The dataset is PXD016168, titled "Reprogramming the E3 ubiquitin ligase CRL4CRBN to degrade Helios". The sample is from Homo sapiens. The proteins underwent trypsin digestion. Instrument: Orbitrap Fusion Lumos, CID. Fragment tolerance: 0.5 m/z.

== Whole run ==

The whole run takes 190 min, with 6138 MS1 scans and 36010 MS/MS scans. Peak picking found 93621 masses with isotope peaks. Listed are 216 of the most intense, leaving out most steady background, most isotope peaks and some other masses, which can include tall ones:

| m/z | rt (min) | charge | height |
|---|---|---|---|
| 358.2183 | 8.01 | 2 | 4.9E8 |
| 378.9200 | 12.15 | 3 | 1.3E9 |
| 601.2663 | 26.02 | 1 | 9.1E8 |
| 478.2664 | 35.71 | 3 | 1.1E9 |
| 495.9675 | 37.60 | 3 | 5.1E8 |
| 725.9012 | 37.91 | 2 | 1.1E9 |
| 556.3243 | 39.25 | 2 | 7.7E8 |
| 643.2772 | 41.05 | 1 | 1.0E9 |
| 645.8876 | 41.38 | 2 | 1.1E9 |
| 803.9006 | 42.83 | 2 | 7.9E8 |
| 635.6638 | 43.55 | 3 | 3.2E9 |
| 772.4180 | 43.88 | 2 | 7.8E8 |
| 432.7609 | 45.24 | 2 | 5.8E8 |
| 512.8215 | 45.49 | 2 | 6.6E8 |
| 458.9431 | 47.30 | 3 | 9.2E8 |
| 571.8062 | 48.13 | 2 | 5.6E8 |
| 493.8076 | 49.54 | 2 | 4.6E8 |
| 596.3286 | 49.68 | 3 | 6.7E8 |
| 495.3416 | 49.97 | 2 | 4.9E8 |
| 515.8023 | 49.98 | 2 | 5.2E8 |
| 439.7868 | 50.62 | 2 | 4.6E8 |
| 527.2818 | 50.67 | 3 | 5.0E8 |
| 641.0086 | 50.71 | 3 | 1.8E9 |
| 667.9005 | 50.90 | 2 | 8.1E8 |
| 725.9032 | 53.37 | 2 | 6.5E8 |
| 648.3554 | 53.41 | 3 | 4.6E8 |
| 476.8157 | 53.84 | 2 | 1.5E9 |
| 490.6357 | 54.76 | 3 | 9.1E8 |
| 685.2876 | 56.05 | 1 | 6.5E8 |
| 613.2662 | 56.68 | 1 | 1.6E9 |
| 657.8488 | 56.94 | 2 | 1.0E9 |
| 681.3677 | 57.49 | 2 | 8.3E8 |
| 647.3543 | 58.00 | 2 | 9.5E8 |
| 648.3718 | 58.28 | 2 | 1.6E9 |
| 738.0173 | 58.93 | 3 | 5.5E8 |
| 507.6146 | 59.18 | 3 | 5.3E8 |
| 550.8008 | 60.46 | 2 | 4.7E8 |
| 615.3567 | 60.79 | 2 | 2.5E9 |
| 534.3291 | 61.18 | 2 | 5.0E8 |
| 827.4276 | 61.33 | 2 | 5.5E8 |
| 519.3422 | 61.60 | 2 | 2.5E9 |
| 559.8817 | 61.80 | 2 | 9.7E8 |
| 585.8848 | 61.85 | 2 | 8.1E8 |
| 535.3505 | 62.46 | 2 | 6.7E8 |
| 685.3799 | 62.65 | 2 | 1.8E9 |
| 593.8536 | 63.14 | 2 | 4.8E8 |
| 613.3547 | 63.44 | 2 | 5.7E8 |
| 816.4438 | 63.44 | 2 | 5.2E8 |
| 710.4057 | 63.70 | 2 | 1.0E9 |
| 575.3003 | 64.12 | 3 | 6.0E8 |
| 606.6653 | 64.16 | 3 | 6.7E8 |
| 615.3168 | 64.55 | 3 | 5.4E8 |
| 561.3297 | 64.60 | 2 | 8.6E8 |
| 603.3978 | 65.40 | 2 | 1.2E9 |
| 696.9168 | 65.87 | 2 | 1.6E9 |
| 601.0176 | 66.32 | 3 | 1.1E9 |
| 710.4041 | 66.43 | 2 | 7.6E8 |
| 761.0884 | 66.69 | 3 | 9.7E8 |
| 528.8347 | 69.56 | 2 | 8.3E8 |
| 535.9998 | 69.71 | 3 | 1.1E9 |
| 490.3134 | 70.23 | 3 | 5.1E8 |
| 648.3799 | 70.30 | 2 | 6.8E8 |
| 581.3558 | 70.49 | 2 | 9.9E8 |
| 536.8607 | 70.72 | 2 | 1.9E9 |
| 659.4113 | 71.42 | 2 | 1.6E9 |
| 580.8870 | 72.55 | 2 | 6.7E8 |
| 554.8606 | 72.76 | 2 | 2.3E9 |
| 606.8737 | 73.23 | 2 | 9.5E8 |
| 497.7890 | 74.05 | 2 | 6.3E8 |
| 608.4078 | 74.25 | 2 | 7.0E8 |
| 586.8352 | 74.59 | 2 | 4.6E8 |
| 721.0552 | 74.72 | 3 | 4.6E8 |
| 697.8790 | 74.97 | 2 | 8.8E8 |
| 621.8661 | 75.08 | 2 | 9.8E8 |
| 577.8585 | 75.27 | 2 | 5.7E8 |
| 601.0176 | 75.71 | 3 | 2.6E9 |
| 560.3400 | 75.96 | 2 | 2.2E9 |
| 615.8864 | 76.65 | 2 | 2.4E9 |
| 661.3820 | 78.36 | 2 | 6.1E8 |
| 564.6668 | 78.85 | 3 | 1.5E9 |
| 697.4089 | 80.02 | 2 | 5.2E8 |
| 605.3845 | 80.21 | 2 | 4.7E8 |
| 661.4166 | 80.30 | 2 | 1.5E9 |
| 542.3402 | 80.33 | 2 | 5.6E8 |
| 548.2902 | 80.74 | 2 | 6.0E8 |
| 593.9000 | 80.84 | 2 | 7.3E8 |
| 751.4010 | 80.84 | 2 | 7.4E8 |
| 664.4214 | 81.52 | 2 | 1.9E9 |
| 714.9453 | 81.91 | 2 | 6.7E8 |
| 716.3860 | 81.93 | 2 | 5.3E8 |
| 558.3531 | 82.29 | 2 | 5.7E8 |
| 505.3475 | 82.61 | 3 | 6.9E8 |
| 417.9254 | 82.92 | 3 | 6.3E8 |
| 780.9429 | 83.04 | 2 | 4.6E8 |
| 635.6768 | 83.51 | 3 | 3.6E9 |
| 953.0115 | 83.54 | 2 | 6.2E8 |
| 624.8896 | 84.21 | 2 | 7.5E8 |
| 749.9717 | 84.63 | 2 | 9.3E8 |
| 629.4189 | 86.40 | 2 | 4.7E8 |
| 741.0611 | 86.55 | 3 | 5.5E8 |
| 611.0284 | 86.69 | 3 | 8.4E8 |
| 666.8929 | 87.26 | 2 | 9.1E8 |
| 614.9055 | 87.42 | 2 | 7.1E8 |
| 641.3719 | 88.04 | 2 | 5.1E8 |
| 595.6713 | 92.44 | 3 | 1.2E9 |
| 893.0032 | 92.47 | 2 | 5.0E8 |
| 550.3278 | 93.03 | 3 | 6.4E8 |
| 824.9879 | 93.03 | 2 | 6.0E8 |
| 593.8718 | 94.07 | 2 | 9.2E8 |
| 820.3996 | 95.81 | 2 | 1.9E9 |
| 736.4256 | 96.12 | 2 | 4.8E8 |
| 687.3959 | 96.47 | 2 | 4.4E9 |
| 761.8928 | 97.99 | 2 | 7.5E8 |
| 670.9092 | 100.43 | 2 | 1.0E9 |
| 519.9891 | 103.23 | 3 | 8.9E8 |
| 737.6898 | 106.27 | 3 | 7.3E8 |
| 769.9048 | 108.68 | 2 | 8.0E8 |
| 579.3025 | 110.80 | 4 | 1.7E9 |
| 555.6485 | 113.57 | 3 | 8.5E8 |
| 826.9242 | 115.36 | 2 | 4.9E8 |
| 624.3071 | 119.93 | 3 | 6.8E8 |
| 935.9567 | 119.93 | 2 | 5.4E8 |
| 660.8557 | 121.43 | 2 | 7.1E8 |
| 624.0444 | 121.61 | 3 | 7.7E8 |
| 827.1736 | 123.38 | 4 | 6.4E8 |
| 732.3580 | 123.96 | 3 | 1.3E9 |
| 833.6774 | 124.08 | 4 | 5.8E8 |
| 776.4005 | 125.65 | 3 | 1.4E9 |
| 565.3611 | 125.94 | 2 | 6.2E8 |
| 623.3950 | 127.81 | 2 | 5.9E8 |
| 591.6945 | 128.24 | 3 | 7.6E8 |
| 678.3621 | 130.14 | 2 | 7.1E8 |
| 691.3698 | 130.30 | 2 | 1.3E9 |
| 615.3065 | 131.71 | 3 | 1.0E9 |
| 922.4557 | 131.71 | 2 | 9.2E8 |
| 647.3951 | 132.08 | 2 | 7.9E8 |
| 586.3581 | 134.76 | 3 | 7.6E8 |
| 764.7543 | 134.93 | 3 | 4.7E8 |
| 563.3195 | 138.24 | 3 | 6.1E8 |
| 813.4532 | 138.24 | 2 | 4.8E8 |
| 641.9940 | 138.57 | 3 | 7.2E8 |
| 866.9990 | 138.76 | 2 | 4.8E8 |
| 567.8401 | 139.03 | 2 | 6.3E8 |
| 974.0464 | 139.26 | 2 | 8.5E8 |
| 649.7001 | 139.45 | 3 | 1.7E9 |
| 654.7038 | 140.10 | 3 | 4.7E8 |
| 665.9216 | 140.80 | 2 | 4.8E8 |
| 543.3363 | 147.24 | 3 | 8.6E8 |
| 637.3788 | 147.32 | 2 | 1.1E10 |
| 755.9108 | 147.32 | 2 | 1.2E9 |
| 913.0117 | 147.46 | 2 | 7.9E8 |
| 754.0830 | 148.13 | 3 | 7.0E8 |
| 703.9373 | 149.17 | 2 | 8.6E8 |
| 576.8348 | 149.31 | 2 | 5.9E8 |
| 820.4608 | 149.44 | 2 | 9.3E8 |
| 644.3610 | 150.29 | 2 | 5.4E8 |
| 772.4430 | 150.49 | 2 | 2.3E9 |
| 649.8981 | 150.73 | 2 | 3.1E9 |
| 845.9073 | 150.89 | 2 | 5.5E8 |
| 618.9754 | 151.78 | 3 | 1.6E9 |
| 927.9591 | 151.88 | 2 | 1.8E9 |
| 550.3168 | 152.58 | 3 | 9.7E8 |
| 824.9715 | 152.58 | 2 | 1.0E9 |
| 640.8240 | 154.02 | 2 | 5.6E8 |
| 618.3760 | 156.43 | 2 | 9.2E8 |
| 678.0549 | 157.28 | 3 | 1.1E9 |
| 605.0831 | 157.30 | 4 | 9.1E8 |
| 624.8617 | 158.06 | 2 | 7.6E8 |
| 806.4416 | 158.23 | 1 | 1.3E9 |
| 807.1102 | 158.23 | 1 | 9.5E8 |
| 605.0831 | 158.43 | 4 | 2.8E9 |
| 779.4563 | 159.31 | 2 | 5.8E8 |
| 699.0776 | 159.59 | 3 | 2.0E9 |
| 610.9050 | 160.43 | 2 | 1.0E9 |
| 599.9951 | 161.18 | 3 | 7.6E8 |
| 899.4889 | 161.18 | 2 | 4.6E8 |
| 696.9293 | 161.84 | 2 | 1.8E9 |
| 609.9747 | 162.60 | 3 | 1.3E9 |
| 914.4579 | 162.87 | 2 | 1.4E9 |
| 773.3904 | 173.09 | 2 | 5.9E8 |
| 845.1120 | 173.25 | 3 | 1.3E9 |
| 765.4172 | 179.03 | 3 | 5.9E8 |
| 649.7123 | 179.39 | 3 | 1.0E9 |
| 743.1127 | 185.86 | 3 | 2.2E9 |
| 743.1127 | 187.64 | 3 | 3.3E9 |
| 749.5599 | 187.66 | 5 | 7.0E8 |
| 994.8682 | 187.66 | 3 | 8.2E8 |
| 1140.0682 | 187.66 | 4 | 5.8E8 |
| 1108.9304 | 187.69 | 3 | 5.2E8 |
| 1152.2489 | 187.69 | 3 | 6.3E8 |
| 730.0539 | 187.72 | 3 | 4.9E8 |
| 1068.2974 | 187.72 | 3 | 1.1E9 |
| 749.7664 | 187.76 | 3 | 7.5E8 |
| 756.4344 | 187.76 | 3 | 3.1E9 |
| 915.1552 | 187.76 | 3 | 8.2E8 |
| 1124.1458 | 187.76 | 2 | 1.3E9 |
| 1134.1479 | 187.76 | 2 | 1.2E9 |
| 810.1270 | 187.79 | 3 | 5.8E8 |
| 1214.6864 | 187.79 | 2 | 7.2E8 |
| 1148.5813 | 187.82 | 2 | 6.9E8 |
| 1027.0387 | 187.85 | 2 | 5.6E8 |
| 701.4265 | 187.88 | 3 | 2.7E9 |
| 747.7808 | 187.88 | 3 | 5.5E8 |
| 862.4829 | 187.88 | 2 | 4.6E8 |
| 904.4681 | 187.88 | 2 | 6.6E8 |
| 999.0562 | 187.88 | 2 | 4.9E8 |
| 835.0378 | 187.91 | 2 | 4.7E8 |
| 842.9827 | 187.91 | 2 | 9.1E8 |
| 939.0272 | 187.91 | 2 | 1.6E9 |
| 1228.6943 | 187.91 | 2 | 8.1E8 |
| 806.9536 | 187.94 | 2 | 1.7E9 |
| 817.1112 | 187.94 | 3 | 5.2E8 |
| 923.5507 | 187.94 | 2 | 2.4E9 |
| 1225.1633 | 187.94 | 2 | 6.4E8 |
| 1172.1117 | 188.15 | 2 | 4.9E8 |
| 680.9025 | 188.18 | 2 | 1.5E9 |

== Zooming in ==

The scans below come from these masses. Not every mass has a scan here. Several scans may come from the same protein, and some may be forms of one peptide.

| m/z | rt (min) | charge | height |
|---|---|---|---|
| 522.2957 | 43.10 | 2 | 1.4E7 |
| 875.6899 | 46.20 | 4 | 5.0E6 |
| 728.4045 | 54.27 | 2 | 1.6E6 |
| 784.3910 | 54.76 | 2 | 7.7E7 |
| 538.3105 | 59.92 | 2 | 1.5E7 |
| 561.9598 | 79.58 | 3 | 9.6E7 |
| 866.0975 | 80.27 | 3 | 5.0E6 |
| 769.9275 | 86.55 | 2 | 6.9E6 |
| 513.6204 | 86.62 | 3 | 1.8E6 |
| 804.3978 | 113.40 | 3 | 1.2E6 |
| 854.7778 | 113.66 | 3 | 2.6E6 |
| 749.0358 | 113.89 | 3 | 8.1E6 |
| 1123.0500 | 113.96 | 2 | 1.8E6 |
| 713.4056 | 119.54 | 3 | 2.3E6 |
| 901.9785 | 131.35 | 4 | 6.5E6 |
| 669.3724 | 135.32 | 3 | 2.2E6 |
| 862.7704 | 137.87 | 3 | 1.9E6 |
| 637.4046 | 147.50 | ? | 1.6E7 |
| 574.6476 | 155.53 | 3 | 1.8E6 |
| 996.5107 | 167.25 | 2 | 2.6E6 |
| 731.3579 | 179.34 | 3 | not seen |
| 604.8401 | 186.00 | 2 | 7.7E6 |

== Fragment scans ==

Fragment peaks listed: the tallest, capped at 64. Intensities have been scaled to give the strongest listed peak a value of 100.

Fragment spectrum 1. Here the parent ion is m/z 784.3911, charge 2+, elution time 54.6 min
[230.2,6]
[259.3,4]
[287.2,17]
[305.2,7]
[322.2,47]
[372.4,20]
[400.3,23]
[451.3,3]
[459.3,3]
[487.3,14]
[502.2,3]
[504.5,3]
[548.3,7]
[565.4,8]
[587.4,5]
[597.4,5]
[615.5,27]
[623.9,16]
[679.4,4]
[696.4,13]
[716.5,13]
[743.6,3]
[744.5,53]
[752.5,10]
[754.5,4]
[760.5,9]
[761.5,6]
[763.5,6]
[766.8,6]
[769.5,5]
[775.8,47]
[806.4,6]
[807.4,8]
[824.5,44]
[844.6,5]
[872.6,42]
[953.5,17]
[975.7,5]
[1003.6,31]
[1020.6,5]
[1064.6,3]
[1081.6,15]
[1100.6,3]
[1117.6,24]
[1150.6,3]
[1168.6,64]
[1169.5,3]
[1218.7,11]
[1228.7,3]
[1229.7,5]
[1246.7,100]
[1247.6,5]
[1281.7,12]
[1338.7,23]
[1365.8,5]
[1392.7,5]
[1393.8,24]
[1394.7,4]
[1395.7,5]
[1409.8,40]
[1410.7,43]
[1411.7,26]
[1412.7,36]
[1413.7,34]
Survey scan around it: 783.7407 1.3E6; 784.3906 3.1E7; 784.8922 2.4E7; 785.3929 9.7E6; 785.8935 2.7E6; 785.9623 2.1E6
Sequence: (tmt)-GISQEQMNEFR
Reliability: 99%
Marked peaks:
mz,ion
322.2,y2+
451.3,y3+
565.4,y4+
696.4,y5+
824.5,y6+
953.5,y7+
1081.6,y8+
1168.6,y9+
1281.7,y10+
287.2,b1+
400.3,b2+
487.3,b3+
615.5,b4+
744.5,b5+
872.6,b6+
1003.6,b7+
1117.6,b8+
1246.7,b9+
1393.8,b10+
305.2,y2-NH3+
548.3,y4-NH3+
679.4,y5-NH3+
806.4,y6-H2O+
807.4,y6-NH3+
1064.6,y8-NH3+
1150.6,y9-H2O+
597.4,b4-H2O+
1100.6,b8-NH3+
1228.7,b9-H2O+
1229.7,b9-NH3+
259.3,a1+
372.4,a2+
459.3,a3+
587.4,a4+
716.5,a5+
844.6,a6+
975.7,a7+
1218.7,a9+
1365.8,a10+
775.8,parent-H2O++
1169.5,y9+ M+1
1247.6,b9+ M+1
1394.7,b10+ M+1

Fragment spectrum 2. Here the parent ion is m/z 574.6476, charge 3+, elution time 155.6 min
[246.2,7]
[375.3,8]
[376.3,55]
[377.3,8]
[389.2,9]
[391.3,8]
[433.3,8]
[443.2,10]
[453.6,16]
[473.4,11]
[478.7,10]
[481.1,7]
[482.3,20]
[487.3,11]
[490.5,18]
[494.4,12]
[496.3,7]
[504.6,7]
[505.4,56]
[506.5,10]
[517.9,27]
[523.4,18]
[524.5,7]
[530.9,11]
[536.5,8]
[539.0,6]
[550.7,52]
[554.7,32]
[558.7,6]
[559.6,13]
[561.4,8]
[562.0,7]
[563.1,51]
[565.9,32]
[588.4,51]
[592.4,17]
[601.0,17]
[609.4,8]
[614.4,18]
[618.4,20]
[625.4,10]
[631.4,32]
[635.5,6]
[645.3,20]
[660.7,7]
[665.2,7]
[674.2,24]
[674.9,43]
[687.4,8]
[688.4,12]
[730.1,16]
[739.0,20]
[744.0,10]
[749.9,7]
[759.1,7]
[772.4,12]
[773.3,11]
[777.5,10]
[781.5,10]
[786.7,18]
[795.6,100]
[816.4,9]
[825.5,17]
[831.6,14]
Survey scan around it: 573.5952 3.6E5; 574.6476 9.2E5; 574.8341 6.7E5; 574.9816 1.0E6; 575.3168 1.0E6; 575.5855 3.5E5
Sequence: (tmt)-IGTIYEGASNIQLN
Reliability: 90%
Marked peaks:
mz,ion
246.2,y2+
487.3,y4+
688.4,y6+
816.4,y8+
614.4,b4+
777.5,b5+
482.3,b7++
517.9,b8++
561.4,b9++
618.4,b10++
674.9,b11++
739.0,b12++
795.6,b13++
609.4,b10-H2O++
730.1,b12-H2O++
473.4,a3+ or b7-H2O++

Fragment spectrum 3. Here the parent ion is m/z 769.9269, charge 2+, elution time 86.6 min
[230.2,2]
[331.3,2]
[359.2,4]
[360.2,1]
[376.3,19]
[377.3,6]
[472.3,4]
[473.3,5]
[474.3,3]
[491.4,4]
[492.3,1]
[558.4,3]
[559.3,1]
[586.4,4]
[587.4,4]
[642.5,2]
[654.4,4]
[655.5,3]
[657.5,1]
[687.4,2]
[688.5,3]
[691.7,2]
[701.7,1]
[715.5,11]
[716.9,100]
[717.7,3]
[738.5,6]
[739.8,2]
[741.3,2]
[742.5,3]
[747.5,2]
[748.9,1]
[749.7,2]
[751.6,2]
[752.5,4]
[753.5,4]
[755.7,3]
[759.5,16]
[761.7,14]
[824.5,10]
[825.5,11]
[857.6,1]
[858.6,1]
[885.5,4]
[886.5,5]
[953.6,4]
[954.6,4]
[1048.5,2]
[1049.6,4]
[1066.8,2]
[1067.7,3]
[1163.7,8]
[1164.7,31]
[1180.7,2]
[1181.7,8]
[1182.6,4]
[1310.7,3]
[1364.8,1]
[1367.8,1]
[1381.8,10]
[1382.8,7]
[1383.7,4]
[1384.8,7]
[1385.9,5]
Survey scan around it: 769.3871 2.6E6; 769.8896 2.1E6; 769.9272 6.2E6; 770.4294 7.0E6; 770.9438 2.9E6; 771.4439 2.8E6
Sequence: (tmt)-ENLEGLYDK(tmt)
Reliability: 99%
Marked peaks:
mz,ion
376.3,y1+
491.4,y2+
654.4,y3+
824.5,y5+
953.6,y6+
359.2,b1+
586.4,b3+
715.5,b4+
885.5,b6+
1163.7,b8+
1049.6,y7-NH3+
331.3,a1+
558.4,a3+
761.7,parent-NH3++
360.2,b1+ M+1
377.3,y1+ M+1
492.3,y2+ M+1

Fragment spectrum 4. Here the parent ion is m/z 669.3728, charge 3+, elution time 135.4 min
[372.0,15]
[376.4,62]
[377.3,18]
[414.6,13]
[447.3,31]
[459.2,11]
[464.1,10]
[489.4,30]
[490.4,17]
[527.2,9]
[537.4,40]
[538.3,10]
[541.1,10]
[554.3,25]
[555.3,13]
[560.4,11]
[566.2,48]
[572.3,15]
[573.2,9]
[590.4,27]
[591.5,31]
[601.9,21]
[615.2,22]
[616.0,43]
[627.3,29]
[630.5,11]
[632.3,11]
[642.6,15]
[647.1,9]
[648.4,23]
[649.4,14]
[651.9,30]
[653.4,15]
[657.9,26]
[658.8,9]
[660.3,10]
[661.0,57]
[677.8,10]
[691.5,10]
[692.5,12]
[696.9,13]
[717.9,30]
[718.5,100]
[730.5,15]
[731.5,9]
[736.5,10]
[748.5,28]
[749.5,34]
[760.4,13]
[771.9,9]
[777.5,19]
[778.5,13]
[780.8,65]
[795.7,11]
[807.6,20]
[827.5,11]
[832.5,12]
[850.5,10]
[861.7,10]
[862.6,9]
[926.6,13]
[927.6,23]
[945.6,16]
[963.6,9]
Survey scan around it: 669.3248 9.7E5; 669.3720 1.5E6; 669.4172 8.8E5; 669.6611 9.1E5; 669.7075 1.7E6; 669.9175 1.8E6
Sequence: (tmt)-DAANILVM(ox)GVENSAK(tmt)
Reliability: 90%
Marked peaks:
mz,ion
376.4,y1+
447.3,y2+
648.4,y4+
777.5,y5+
541.1,y8++
590.4,y9++
647.1,y10++
827.5,b6+
926.6,b7+
464.1,b7++
537.4,b8++
566.2,b9++
780.8,b13++
760.4,y12++ or y5-NH3+
377.3,y1+ M+1

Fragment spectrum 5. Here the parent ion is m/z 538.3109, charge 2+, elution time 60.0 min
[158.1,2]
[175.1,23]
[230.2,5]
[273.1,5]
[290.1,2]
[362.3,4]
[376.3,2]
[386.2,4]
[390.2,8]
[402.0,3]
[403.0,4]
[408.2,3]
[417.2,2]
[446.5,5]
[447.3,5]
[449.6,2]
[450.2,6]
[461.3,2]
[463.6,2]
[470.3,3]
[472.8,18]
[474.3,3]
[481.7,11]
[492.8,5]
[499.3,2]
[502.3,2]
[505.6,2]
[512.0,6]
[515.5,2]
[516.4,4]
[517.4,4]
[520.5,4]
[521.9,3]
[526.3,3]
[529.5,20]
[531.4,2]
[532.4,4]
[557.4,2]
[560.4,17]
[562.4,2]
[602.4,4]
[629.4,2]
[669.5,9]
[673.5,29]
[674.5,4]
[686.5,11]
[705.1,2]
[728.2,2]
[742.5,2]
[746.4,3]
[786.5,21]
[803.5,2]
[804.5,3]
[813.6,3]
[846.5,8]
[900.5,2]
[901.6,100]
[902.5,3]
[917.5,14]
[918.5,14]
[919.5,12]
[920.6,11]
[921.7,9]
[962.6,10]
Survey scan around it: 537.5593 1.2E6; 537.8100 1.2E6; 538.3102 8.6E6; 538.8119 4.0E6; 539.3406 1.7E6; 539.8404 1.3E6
Sequence: (tmt)-C(cam)GLLLDR
Reliability: 99%
Marked peaks:
mz,ion
175.1,y1+
290.1,y2+
516.4,y4+
629.4,y5+
686.5,y6+
390.2,b1+
447.3,b2+
560.4,b3+
673.5,b4+
786.5,b5+
901.6,b6+
158.1,y1-NH3+
273.1,y2-NH3+
386.2,y3-NH3+
499.3,y4-NH3+
669.5,y6-NH3+
362.3,a1+
532.4,a3+
529.5,parent-H2O++
674.5,b4+ M+1
902.5,b6+ M+1

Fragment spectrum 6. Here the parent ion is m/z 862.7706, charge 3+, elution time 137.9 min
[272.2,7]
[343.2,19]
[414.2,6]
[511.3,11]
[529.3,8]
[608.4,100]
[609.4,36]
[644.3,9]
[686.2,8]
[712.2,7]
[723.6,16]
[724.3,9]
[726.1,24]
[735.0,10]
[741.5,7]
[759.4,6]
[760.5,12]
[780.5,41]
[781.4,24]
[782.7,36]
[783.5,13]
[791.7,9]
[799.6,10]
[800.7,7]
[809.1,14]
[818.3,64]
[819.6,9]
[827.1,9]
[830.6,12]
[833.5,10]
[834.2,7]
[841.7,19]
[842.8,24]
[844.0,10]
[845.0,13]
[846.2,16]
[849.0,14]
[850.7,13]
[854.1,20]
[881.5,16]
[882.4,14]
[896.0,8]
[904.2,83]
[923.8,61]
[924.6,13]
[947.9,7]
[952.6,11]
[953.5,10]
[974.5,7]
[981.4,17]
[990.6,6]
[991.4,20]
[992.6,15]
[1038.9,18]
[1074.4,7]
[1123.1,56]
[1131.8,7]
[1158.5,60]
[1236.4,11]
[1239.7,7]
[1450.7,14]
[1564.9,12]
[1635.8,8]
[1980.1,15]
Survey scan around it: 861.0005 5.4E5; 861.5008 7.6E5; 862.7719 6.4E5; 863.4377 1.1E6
Sequence: (tmt)-ALTEDTMSSGDLLAATGDPPAAPR
Reliability: 99%
Marked peaks:
mz,ion
272.2,y2+
343.2,y3+
511.3,y5+
608.4,y6+
723.6,y7+
780.5,y8+
881.5,y9+
952.6,y10+
644.3,b4+
759.4,b5+
991.4,b7+
1450.7,b12+
726.1,b12++
782.7,b13++
818.3,b14++
904.2,b16++
1038.9,b19++
1158.5,b22++
741.5,b5-H2O+
974.5,b7-NH3+
809.1,b14-H2O++
923.8,b17-H2O++
609.4,y6+ M+1
781.4,y8+ M+1
992.6,b7+ M+1

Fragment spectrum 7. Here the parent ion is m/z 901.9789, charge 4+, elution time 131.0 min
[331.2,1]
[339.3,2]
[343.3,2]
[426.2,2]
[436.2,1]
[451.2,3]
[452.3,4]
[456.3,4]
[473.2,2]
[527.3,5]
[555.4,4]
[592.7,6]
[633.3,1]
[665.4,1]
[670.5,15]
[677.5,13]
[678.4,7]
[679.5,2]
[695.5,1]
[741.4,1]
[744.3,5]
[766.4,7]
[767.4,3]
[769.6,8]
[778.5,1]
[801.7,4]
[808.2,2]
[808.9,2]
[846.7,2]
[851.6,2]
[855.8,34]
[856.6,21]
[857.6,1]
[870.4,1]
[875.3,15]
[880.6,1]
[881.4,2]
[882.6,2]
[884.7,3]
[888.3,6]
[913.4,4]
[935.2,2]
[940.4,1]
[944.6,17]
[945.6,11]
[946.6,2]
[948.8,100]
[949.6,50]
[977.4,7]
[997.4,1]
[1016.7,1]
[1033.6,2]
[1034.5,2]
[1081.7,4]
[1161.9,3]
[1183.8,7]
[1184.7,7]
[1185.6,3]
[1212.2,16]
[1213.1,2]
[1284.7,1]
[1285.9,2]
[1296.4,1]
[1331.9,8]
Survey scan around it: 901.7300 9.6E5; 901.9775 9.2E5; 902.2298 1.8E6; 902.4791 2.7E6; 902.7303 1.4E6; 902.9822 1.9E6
Sequence: (tmt)-GAPSPGVLGPHASEPQLAPPAC(cam)TPAAPAVPGPPGPR
Reliability: 90%
Marked peaks:
mz,ion
677.5,y7+
944.6,y10+
1183.8,y13+
592.7,y13++
855.8,y18++
948.8,b18++
846.7,y18-H2O++
670.5,b13-H2O++
875.3,y27-H2O+++ or y27-NH3+++
945.6,y10+ M+1

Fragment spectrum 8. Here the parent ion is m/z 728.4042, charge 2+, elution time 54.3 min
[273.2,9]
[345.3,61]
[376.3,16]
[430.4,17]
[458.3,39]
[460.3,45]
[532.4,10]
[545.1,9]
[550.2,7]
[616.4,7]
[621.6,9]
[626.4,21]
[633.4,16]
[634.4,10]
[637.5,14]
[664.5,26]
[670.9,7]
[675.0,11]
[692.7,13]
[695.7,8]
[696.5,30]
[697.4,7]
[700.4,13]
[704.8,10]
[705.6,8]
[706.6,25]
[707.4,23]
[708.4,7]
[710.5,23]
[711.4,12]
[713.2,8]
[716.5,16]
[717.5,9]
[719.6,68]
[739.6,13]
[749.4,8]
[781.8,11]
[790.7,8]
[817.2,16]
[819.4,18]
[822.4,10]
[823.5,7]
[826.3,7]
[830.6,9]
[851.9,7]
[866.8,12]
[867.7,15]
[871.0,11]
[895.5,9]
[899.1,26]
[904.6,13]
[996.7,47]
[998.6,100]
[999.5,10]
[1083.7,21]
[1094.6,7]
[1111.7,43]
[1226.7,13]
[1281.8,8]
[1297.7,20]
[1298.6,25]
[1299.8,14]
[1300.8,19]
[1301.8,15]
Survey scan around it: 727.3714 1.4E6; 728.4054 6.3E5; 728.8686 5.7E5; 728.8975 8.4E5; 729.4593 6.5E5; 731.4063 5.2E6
Sequence: (tmt)-DLPAIQESPTR
Reliability: 99%
Marked peaks:
mz,ion
460.3,y4+
830.6,y7+
998.6,y9+
1111.7,y10+
345.3,b1+
458.3,b2+
626.4,b4+
739.6,b5+
867.7,b6+
996.7,b7+
1083.7,b8+
1281.8,b10+
700.4,y6-NH3+
1094.6,y10-NH3+
430.4,a2+
719.6,parent-H2O++
999.5,y9+ M+1

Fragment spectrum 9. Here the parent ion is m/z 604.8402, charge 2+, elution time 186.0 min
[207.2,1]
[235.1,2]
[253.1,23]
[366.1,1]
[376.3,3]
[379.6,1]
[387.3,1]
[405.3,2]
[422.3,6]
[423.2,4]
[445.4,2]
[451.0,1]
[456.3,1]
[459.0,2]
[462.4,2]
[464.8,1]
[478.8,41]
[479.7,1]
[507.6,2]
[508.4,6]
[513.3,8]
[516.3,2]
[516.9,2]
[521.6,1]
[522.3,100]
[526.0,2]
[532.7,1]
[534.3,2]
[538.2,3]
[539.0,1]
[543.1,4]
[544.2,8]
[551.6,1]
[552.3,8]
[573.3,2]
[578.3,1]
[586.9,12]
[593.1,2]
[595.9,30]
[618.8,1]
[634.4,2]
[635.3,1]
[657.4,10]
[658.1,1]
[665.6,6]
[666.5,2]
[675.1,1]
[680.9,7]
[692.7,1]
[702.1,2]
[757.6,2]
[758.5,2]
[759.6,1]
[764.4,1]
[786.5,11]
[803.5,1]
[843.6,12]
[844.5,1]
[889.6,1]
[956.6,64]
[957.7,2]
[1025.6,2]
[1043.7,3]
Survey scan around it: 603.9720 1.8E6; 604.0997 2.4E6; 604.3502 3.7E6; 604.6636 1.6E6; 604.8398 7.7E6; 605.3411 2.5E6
Sequence: (tmt)-QSVLEGLSF
Reliability: 99%
Marked peaks:
mz,ion
253.1,y2+
552.3,y5+
657.4,b4+
786.5,b5+
843.6,b6+
956.6,b7+
1043.7,b8+
534.3,y5-H2O+
595.9,parent-H2O++
844.5,b6+ M+1
957.7,b7+ M+1

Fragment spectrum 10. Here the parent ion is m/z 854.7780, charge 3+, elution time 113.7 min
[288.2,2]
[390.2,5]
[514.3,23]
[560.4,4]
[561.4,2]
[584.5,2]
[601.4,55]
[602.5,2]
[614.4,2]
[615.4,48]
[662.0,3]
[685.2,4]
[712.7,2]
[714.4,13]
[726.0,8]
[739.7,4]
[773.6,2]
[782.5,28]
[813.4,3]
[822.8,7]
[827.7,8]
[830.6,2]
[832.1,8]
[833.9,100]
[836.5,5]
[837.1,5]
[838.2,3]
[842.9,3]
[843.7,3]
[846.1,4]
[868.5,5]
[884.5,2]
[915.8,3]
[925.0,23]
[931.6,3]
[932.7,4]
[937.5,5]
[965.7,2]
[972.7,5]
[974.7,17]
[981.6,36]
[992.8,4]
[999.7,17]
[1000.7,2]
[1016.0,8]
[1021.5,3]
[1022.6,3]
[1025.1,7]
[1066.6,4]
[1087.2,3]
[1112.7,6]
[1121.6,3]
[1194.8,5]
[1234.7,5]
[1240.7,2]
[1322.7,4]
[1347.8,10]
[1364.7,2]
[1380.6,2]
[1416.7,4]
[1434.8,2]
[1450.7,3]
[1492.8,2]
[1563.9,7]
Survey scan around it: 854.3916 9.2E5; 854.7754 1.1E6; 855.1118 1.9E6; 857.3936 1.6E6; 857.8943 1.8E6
Sequence: (tmt)-C(cam)PQPPQEQQQLN(deam)GLISPELR
Reliability: 98%
Marked peaks:
mz,ion
288.2,y2+
514.3,y4+
601.4,y5+
714.4,y6+
827.7,y7+
884.5,y8+
999.7,y9+
1112.7,y10+
1240.7,y11+
813.4,y14++
974.7,y17++
1087.2,y19++
390.2,b1+
615.4,b3+
937.5,b6+
1066.6,b7+
1322.7,b9+
1450.7,b10+
726.0,b10++
1563.9,b11+
782.5,b11++
925.0,b14++
981.6,b15++
1025.1,b16++
972.7,b15-H2O++
1016.0,b16-H2O++
602.5,y5+ M+1
1000.7,y9+ M+1

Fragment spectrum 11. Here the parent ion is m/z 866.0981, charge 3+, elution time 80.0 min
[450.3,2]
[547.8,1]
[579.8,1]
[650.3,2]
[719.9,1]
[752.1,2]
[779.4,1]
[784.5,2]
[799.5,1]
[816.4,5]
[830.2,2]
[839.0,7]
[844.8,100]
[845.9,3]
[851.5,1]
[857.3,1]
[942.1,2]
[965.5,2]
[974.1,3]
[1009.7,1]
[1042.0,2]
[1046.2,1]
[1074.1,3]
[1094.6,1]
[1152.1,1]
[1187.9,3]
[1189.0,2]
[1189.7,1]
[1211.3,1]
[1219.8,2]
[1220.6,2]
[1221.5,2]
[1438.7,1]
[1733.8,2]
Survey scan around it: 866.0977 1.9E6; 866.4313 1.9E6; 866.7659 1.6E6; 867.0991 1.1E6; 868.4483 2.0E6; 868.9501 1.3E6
Sequence: (tmt)-EM(ox)K(tmt)PPTSQEEWEAEFQR
Reliability: 99%
Marked peaks:
mz,ion
450.3,y3+
650.3,y5+
779.4,y6+
965.5,y7+
1094.6,y8+
1438.7,y11+
1733.8,y14+
816.4,b10++
974.1,b12++
1074.1,b14++

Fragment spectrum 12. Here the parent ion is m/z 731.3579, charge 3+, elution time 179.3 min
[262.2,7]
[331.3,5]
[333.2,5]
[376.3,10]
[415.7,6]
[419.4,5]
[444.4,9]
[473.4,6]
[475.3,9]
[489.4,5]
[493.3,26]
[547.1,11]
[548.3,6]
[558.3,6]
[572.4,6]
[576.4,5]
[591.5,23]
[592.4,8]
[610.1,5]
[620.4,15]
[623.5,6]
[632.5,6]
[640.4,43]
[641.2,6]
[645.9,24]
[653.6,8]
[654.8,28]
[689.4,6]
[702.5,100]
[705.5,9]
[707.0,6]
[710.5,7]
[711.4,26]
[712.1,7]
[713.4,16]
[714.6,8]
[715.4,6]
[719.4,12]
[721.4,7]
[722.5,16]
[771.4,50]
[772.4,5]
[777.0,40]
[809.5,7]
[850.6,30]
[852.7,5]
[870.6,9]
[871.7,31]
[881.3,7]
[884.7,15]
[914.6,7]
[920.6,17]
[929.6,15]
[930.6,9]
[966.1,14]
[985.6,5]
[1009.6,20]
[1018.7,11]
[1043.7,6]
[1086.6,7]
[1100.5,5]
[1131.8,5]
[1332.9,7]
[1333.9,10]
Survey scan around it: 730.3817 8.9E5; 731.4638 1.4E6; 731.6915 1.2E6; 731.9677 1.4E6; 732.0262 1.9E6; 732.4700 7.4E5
Sequence: (tmt)-SSDTLPVYDTLMFC(cam)ASR
Reliability: 99%
Marked peaks:
mz,ion
262.2,y2+
333.2,y3+
493.3,y4+
640.4,y5+
771.4,y6+
884.7,y7+
985.6,y8+
1100.5,y9+
632.5,y10++
620.4,b4+
929.6,b7+
547.1,b8++
654.8,b10++
711.4,b11++
777.0,b12++
850.6,b13++
966.1,b15++
1009.6,b16++
475.3,y4-H2O+
721.4,y12-H2O++
645.9,b10-H2O++
702.5,b11-H2O++
376.3,a2+
705.5,a5+
641.2,y5+ M+1
772.4,y6+ M+1

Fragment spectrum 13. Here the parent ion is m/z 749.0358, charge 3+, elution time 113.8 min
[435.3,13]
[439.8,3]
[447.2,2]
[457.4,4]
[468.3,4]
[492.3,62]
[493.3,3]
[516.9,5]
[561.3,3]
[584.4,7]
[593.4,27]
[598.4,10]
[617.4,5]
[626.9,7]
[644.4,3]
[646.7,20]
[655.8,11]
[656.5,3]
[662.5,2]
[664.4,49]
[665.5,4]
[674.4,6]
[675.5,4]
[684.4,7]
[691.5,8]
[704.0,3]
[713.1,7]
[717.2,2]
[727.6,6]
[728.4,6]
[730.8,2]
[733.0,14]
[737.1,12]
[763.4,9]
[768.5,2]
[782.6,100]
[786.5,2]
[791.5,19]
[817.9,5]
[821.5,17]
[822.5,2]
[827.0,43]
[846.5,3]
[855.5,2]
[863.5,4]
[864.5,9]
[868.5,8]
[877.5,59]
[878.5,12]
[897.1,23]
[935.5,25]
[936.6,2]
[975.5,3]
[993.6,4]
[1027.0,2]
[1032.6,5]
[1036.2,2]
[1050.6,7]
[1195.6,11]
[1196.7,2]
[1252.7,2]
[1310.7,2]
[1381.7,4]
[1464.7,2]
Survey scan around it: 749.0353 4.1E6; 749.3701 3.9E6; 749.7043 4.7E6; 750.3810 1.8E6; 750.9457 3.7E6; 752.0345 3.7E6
Sequence: (tmt)-AGVC(cam)GFGGPYGETVATGPYR
Reliability: 99%
Marked peaks:
mz,ion
435.3,y3+
492.3,y4+
593.4,y5+
664.4,y6+
763.4,y7+
864.5,y8+
993.6,y9+
1050.6,y10+
1310.7,y12+
655.8,y12++
684.4,y13++
713.1,y14++
786.5,y15++
457.4,b3+
617.4,b4+
674.4,b5+
821.5,b6+
935.5,b8+
1032.6,b9+
1195.6,b10+
1252.7,b11+
626.9,b11++
1381.7,b12+
691.5,b12++
791.5,b14++
827.0,b15++
877.5,b16++
1036.2,b19++
846.5,y8-H2O+
975.5,y9-H2O+
1464.7,b13-H2O+
733.0,b13-H2O++
782.6,b14-H2O++
817.9,b15-H2O++
868.5,b16-H2O++
897.1,b17-H2O++
598.4,b10++ or y11-H2O++
493.3,y4+ M+1
665.5,y6+ M+1
822.5,b6+ M+1
936.6,b8+ M+1
1196.7,b10+ M+1

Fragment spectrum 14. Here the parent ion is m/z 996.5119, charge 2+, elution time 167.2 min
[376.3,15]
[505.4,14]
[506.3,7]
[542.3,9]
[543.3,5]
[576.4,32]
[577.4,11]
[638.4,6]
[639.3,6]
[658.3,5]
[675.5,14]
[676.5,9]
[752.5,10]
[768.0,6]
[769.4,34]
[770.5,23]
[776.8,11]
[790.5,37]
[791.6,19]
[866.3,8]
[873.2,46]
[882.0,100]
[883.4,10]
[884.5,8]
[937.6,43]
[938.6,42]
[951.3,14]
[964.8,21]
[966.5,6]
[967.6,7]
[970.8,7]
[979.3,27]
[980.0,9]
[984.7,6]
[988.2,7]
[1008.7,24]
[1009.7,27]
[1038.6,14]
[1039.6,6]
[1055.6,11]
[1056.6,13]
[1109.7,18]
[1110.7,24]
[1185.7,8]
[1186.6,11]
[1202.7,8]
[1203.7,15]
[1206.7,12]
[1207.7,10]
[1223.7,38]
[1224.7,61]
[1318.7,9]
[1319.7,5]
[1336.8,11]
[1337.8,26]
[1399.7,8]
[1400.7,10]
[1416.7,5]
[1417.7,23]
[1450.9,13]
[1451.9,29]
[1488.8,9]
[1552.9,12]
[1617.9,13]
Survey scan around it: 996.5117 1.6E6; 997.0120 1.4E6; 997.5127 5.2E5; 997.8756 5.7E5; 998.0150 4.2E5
Sequence: DDPLTNLNTAFDVAEK(tmt)
Reliability: 99%
Marked peaks:
mz,ion
376.3,y1+
505.4,y2+
576.4,y3+
675.5,y4+
790.5,y5+
937.6,y6+
1008.7,y7+
1109.7,y8+
1223.7,y9+
1336.8,y10+
1450.9,y11+
776.8,y12++
542.3,b5+
769.4,b7+
883.4,b8+
984.7,b9+
1055.6,b10+
1202.7,b11+
1416.7,b13+
1206.7,y9-NH3+
638.4,b6-H2O+
752.5,b7-NH3+
866.3,b8-NH3+
966.5,b9-H2O+
967.6,b9-NH3+
1038.6,b10-NH3+
1185.7,b11-NH3+
1399.7,b13-NH3+
577.4,y3+ M+1
791.6,y5+ M+1
1039.6,b10-NH3+ M+1
1207.7,y9-NH3+ M+1

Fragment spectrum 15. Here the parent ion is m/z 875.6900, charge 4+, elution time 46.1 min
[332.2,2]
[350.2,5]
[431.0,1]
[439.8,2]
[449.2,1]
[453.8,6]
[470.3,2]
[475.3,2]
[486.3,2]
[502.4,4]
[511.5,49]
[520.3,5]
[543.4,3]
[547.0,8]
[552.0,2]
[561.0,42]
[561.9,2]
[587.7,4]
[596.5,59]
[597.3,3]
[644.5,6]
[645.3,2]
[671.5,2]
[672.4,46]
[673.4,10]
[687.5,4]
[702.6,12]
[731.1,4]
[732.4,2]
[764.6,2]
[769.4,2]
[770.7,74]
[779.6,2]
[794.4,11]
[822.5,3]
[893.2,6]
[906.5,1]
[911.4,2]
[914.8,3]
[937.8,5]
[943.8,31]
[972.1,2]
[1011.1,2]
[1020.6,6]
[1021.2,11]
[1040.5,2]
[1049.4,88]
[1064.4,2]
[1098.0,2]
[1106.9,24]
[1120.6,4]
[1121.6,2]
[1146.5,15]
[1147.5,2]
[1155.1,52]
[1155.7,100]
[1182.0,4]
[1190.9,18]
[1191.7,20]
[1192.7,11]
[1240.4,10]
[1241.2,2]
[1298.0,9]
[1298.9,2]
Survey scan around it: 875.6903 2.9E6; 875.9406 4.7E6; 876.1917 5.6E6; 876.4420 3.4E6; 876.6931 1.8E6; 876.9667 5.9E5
Sequence: (tmt)-GAQGEPHDVAPN(deam)GPSAGGLAIPQSSSSSSRPPTR
Reliability: 90%
Marked peaks:
mz,ion
470.3,y4+
687.5,y13++
893.2,y18++
1020.6,y21++
1049.4,y22++
1106.9,y23++
1155.1,y24++
770.7,y24+++
1190.9,y25++
794.4,y25+++
1240.4,y26++
1298.0,y27++
943.8,y29+++
486.3,b3+
543.4,b4+
672.4,b5+
453.8,b7++
511.5,b8++
1120.6,b9+
561.0,b9++
1191.7,b10+
596.5,b10++
702.6,b12++
731.1,b13++
1064.4,b21++
1146.5,y24-H2O++ or y24-NH3++
673.4,b5+ M+1
1121.6,b9+ M+1
1192.7,b10+ M+1

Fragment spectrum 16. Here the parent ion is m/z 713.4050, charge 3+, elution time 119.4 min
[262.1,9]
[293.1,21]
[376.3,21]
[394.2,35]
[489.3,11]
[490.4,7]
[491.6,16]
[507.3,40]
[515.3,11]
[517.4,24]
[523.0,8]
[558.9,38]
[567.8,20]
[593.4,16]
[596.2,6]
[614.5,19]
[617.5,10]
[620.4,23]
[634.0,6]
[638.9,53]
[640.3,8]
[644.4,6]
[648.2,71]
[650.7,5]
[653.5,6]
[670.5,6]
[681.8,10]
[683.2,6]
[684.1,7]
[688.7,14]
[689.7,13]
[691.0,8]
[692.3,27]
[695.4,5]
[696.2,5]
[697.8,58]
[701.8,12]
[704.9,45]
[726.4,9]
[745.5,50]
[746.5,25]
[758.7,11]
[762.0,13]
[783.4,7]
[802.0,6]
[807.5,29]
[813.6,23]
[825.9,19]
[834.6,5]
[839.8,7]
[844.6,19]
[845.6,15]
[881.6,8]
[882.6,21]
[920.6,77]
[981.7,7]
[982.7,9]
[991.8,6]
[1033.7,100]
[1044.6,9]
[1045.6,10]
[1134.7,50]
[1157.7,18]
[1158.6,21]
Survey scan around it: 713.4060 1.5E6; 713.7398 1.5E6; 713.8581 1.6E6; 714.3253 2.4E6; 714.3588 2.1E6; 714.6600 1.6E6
Sequence: (tmt)-SLSSYNYIHVGAQLK(tmt)
Reliability: 95%
Marked peaks:
mz,ion
376.3,y1+
617.5,y3+
745.5,y5+
844.6,y6+
981.7,y7+
491.6,y7++
517.4,b3+
881.6,b6+
1044.6,b7+
523.0,b7++
1157.7,b8+
648.2,b9++
697.8,b10++
825.9,b13++
670.5,y4-H2O+
638.9,b9-H2O++
489.3,y2+ or a3+
688.7,y4+ or b10-H2O++
746.5,y5+ M+1

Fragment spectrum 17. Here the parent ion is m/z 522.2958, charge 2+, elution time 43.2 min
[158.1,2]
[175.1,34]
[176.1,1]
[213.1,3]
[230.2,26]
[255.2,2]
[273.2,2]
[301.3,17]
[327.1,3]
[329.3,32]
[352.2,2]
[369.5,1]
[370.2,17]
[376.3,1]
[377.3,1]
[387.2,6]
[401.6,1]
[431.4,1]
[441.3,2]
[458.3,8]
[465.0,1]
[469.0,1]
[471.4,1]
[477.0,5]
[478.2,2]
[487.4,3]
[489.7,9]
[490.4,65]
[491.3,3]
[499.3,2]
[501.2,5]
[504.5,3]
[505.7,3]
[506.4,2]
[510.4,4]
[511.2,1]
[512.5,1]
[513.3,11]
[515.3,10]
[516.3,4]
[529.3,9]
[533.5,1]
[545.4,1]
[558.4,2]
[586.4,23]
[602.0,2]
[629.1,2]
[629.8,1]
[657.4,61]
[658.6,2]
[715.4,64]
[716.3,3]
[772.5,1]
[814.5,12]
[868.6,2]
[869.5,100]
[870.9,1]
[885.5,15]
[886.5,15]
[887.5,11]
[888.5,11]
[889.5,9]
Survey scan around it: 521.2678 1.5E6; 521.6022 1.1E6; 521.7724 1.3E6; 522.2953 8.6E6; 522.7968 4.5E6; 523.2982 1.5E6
Sequence: (tmt)-VWAAPDR
Reliability: 99%
Marked peaks:
mz,ion
175.1,y1+
387.2,y3+
458.3,y4+
529.3,y5+
715.4,y6+
329.3,b1+
515.3,b2+
586.4,b3+
657.4,b4+
869.5,b6+
273.2,y2-NH3+
370.2,y3-NH3+
301.3,a1+
487.4,a2+
513.3,parent-H2O++
516.3,b2+ M+1
658.6,b4+ M+1
716.3,y6+ M+1

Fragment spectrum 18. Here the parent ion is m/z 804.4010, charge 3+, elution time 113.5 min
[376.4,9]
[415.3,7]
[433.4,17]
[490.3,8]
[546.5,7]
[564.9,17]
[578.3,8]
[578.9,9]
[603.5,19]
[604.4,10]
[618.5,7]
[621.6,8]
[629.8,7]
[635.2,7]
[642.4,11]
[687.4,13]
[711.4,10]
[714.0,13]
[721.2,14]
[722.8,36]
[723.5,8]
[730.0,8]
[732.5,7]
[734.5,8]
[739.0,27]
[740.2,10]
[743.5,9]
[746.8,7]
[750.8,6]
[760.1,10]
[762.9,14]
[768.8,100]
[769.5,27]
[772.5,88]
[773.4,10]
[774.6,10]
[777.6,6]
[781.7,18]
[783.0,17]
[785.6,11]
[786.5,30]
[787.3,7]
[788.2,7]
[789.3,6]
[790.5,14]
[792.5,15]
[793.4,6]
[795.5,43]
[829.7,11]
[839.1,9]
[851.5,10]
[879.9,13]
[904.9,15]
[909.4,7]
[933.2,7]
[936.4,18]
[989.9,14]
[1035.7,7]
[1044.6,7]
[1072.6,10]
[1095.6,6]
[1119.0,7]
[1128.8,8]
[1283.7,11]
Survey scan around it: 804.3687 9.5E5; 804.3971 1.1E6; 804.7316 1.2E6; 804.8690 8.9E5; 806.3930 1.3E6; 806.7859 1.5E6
Sequence: no reliable match

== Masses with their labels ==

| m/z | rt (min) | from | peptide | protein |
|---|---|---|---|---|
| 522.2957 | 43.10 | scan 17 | (tmt)-VWAAPDR | USP19 |
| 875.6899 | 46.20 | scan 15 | (tmt)-GAQGEPHDVAPN(deam)GPSAGGLAIPQSSSSSSRPPTR | PAK4 |
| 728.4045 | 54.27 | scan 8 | (tmt)-DLPAIQESPTR | RGS3 |
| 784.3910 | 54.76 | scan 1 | (tmt)-GISQEQMNEFR | ACTN1 |
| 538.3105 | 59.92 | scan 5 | (tmt)-C(cam)GLLLDR | AARS2 |
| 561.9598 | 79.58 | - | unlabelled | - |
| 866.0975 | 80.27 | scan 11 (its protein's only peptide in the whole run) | (tmt)-EM(ox)K(tmt)PPTSQEEWEAEFQR | COX15 (rests on one peptide) |
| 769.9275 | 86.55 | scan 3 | (tmt)-ENLEGLYDK(tmt) | RMND1 |
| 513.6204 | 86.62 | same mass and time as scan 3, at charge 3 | (tmt)-ENLEGLYDK(tmt) | RMND1 |
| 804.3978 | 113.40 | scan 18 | unlabelled | - |
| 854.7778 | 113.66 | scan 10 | (tmt)-C(cam)PQPPQEQQQLN(deam)GLISPELR | NAA30 |
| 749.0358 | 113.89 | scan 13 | (tmt)-AGVC(cam)GFGGPYGETVATGPYR | FAM120A |
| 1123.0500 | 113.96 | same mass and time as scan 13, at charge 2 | (tmt)-AGVC(cam)GFGGPYGETVATGPYR | FAM120A |
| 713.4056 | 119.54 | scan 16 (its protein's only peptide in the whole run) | (tmt)-SLSSYNYIHVGAQLK(tmt) | MYO1D (rests on one peptide) |
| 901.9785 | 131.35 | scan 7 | (tmt)-GAPSPGVLGPHASEPQLAPPAC(cam)TPAAPAVPGPPGPR | PAK4 |
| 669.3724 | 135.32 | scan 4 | (tmt)-DAANILVM(ox)GVENSAK(tmt) | RMND1 |
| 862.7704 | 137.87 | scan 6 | (tmt)-ALTEDTMSSGDLLAATGDPPAAPR | RGS3 |
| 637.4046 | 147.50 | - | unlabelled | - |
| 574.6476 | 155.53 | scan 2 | (tmt)-IGTIYEGASNIQLN | ACADSB |
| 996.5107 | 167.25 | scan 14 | DDPLTNLNTAFDVAEK(tmt) | ACTN1 |
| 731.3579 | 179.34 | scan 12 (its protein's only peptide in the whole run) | (tmt)-SSDTLPVYDTLMFC(cam)ASR | ZRANB3 (rests on one peptide) |
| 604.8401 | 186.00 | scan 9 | (tmt)-QSVLEGLSF | FAM120A |

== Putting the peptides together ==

- Scans 1 and 14: 2 peptides of Alpha-actinin-1 (ACTN1, P12814). These scans cover residues 199-214 and 742-752 of its 892 residues.
- Scans 3 and 4: 2 peptides of Required for meiotic nuclear division protein 1 homolog (RMND1, Q9NWS8). These scans cover residues 205-219 and 380-388 of its 449 residues.
- Scans 6 and 8: 2 peptides of Regulator of G-protein signaling 3 (RGS3, P49796). These scans cover residues 799-809 and 828-851 of its 1198 residues.
- Scans 7 and 15: 2 peptides of Serine/threonine-protein kinase PAK 4 (PAK4, O96013). These scans cover residues 219-252 and 255-290 of its 591 residues.
- Scans 9 and 13: 2 peptides of Constitutive coactivator of PPAR-gamma-like protein 1 (FAM120A, Q9NZB2). These scans cover residues 840-848 and 889-908 of its 1118 residues.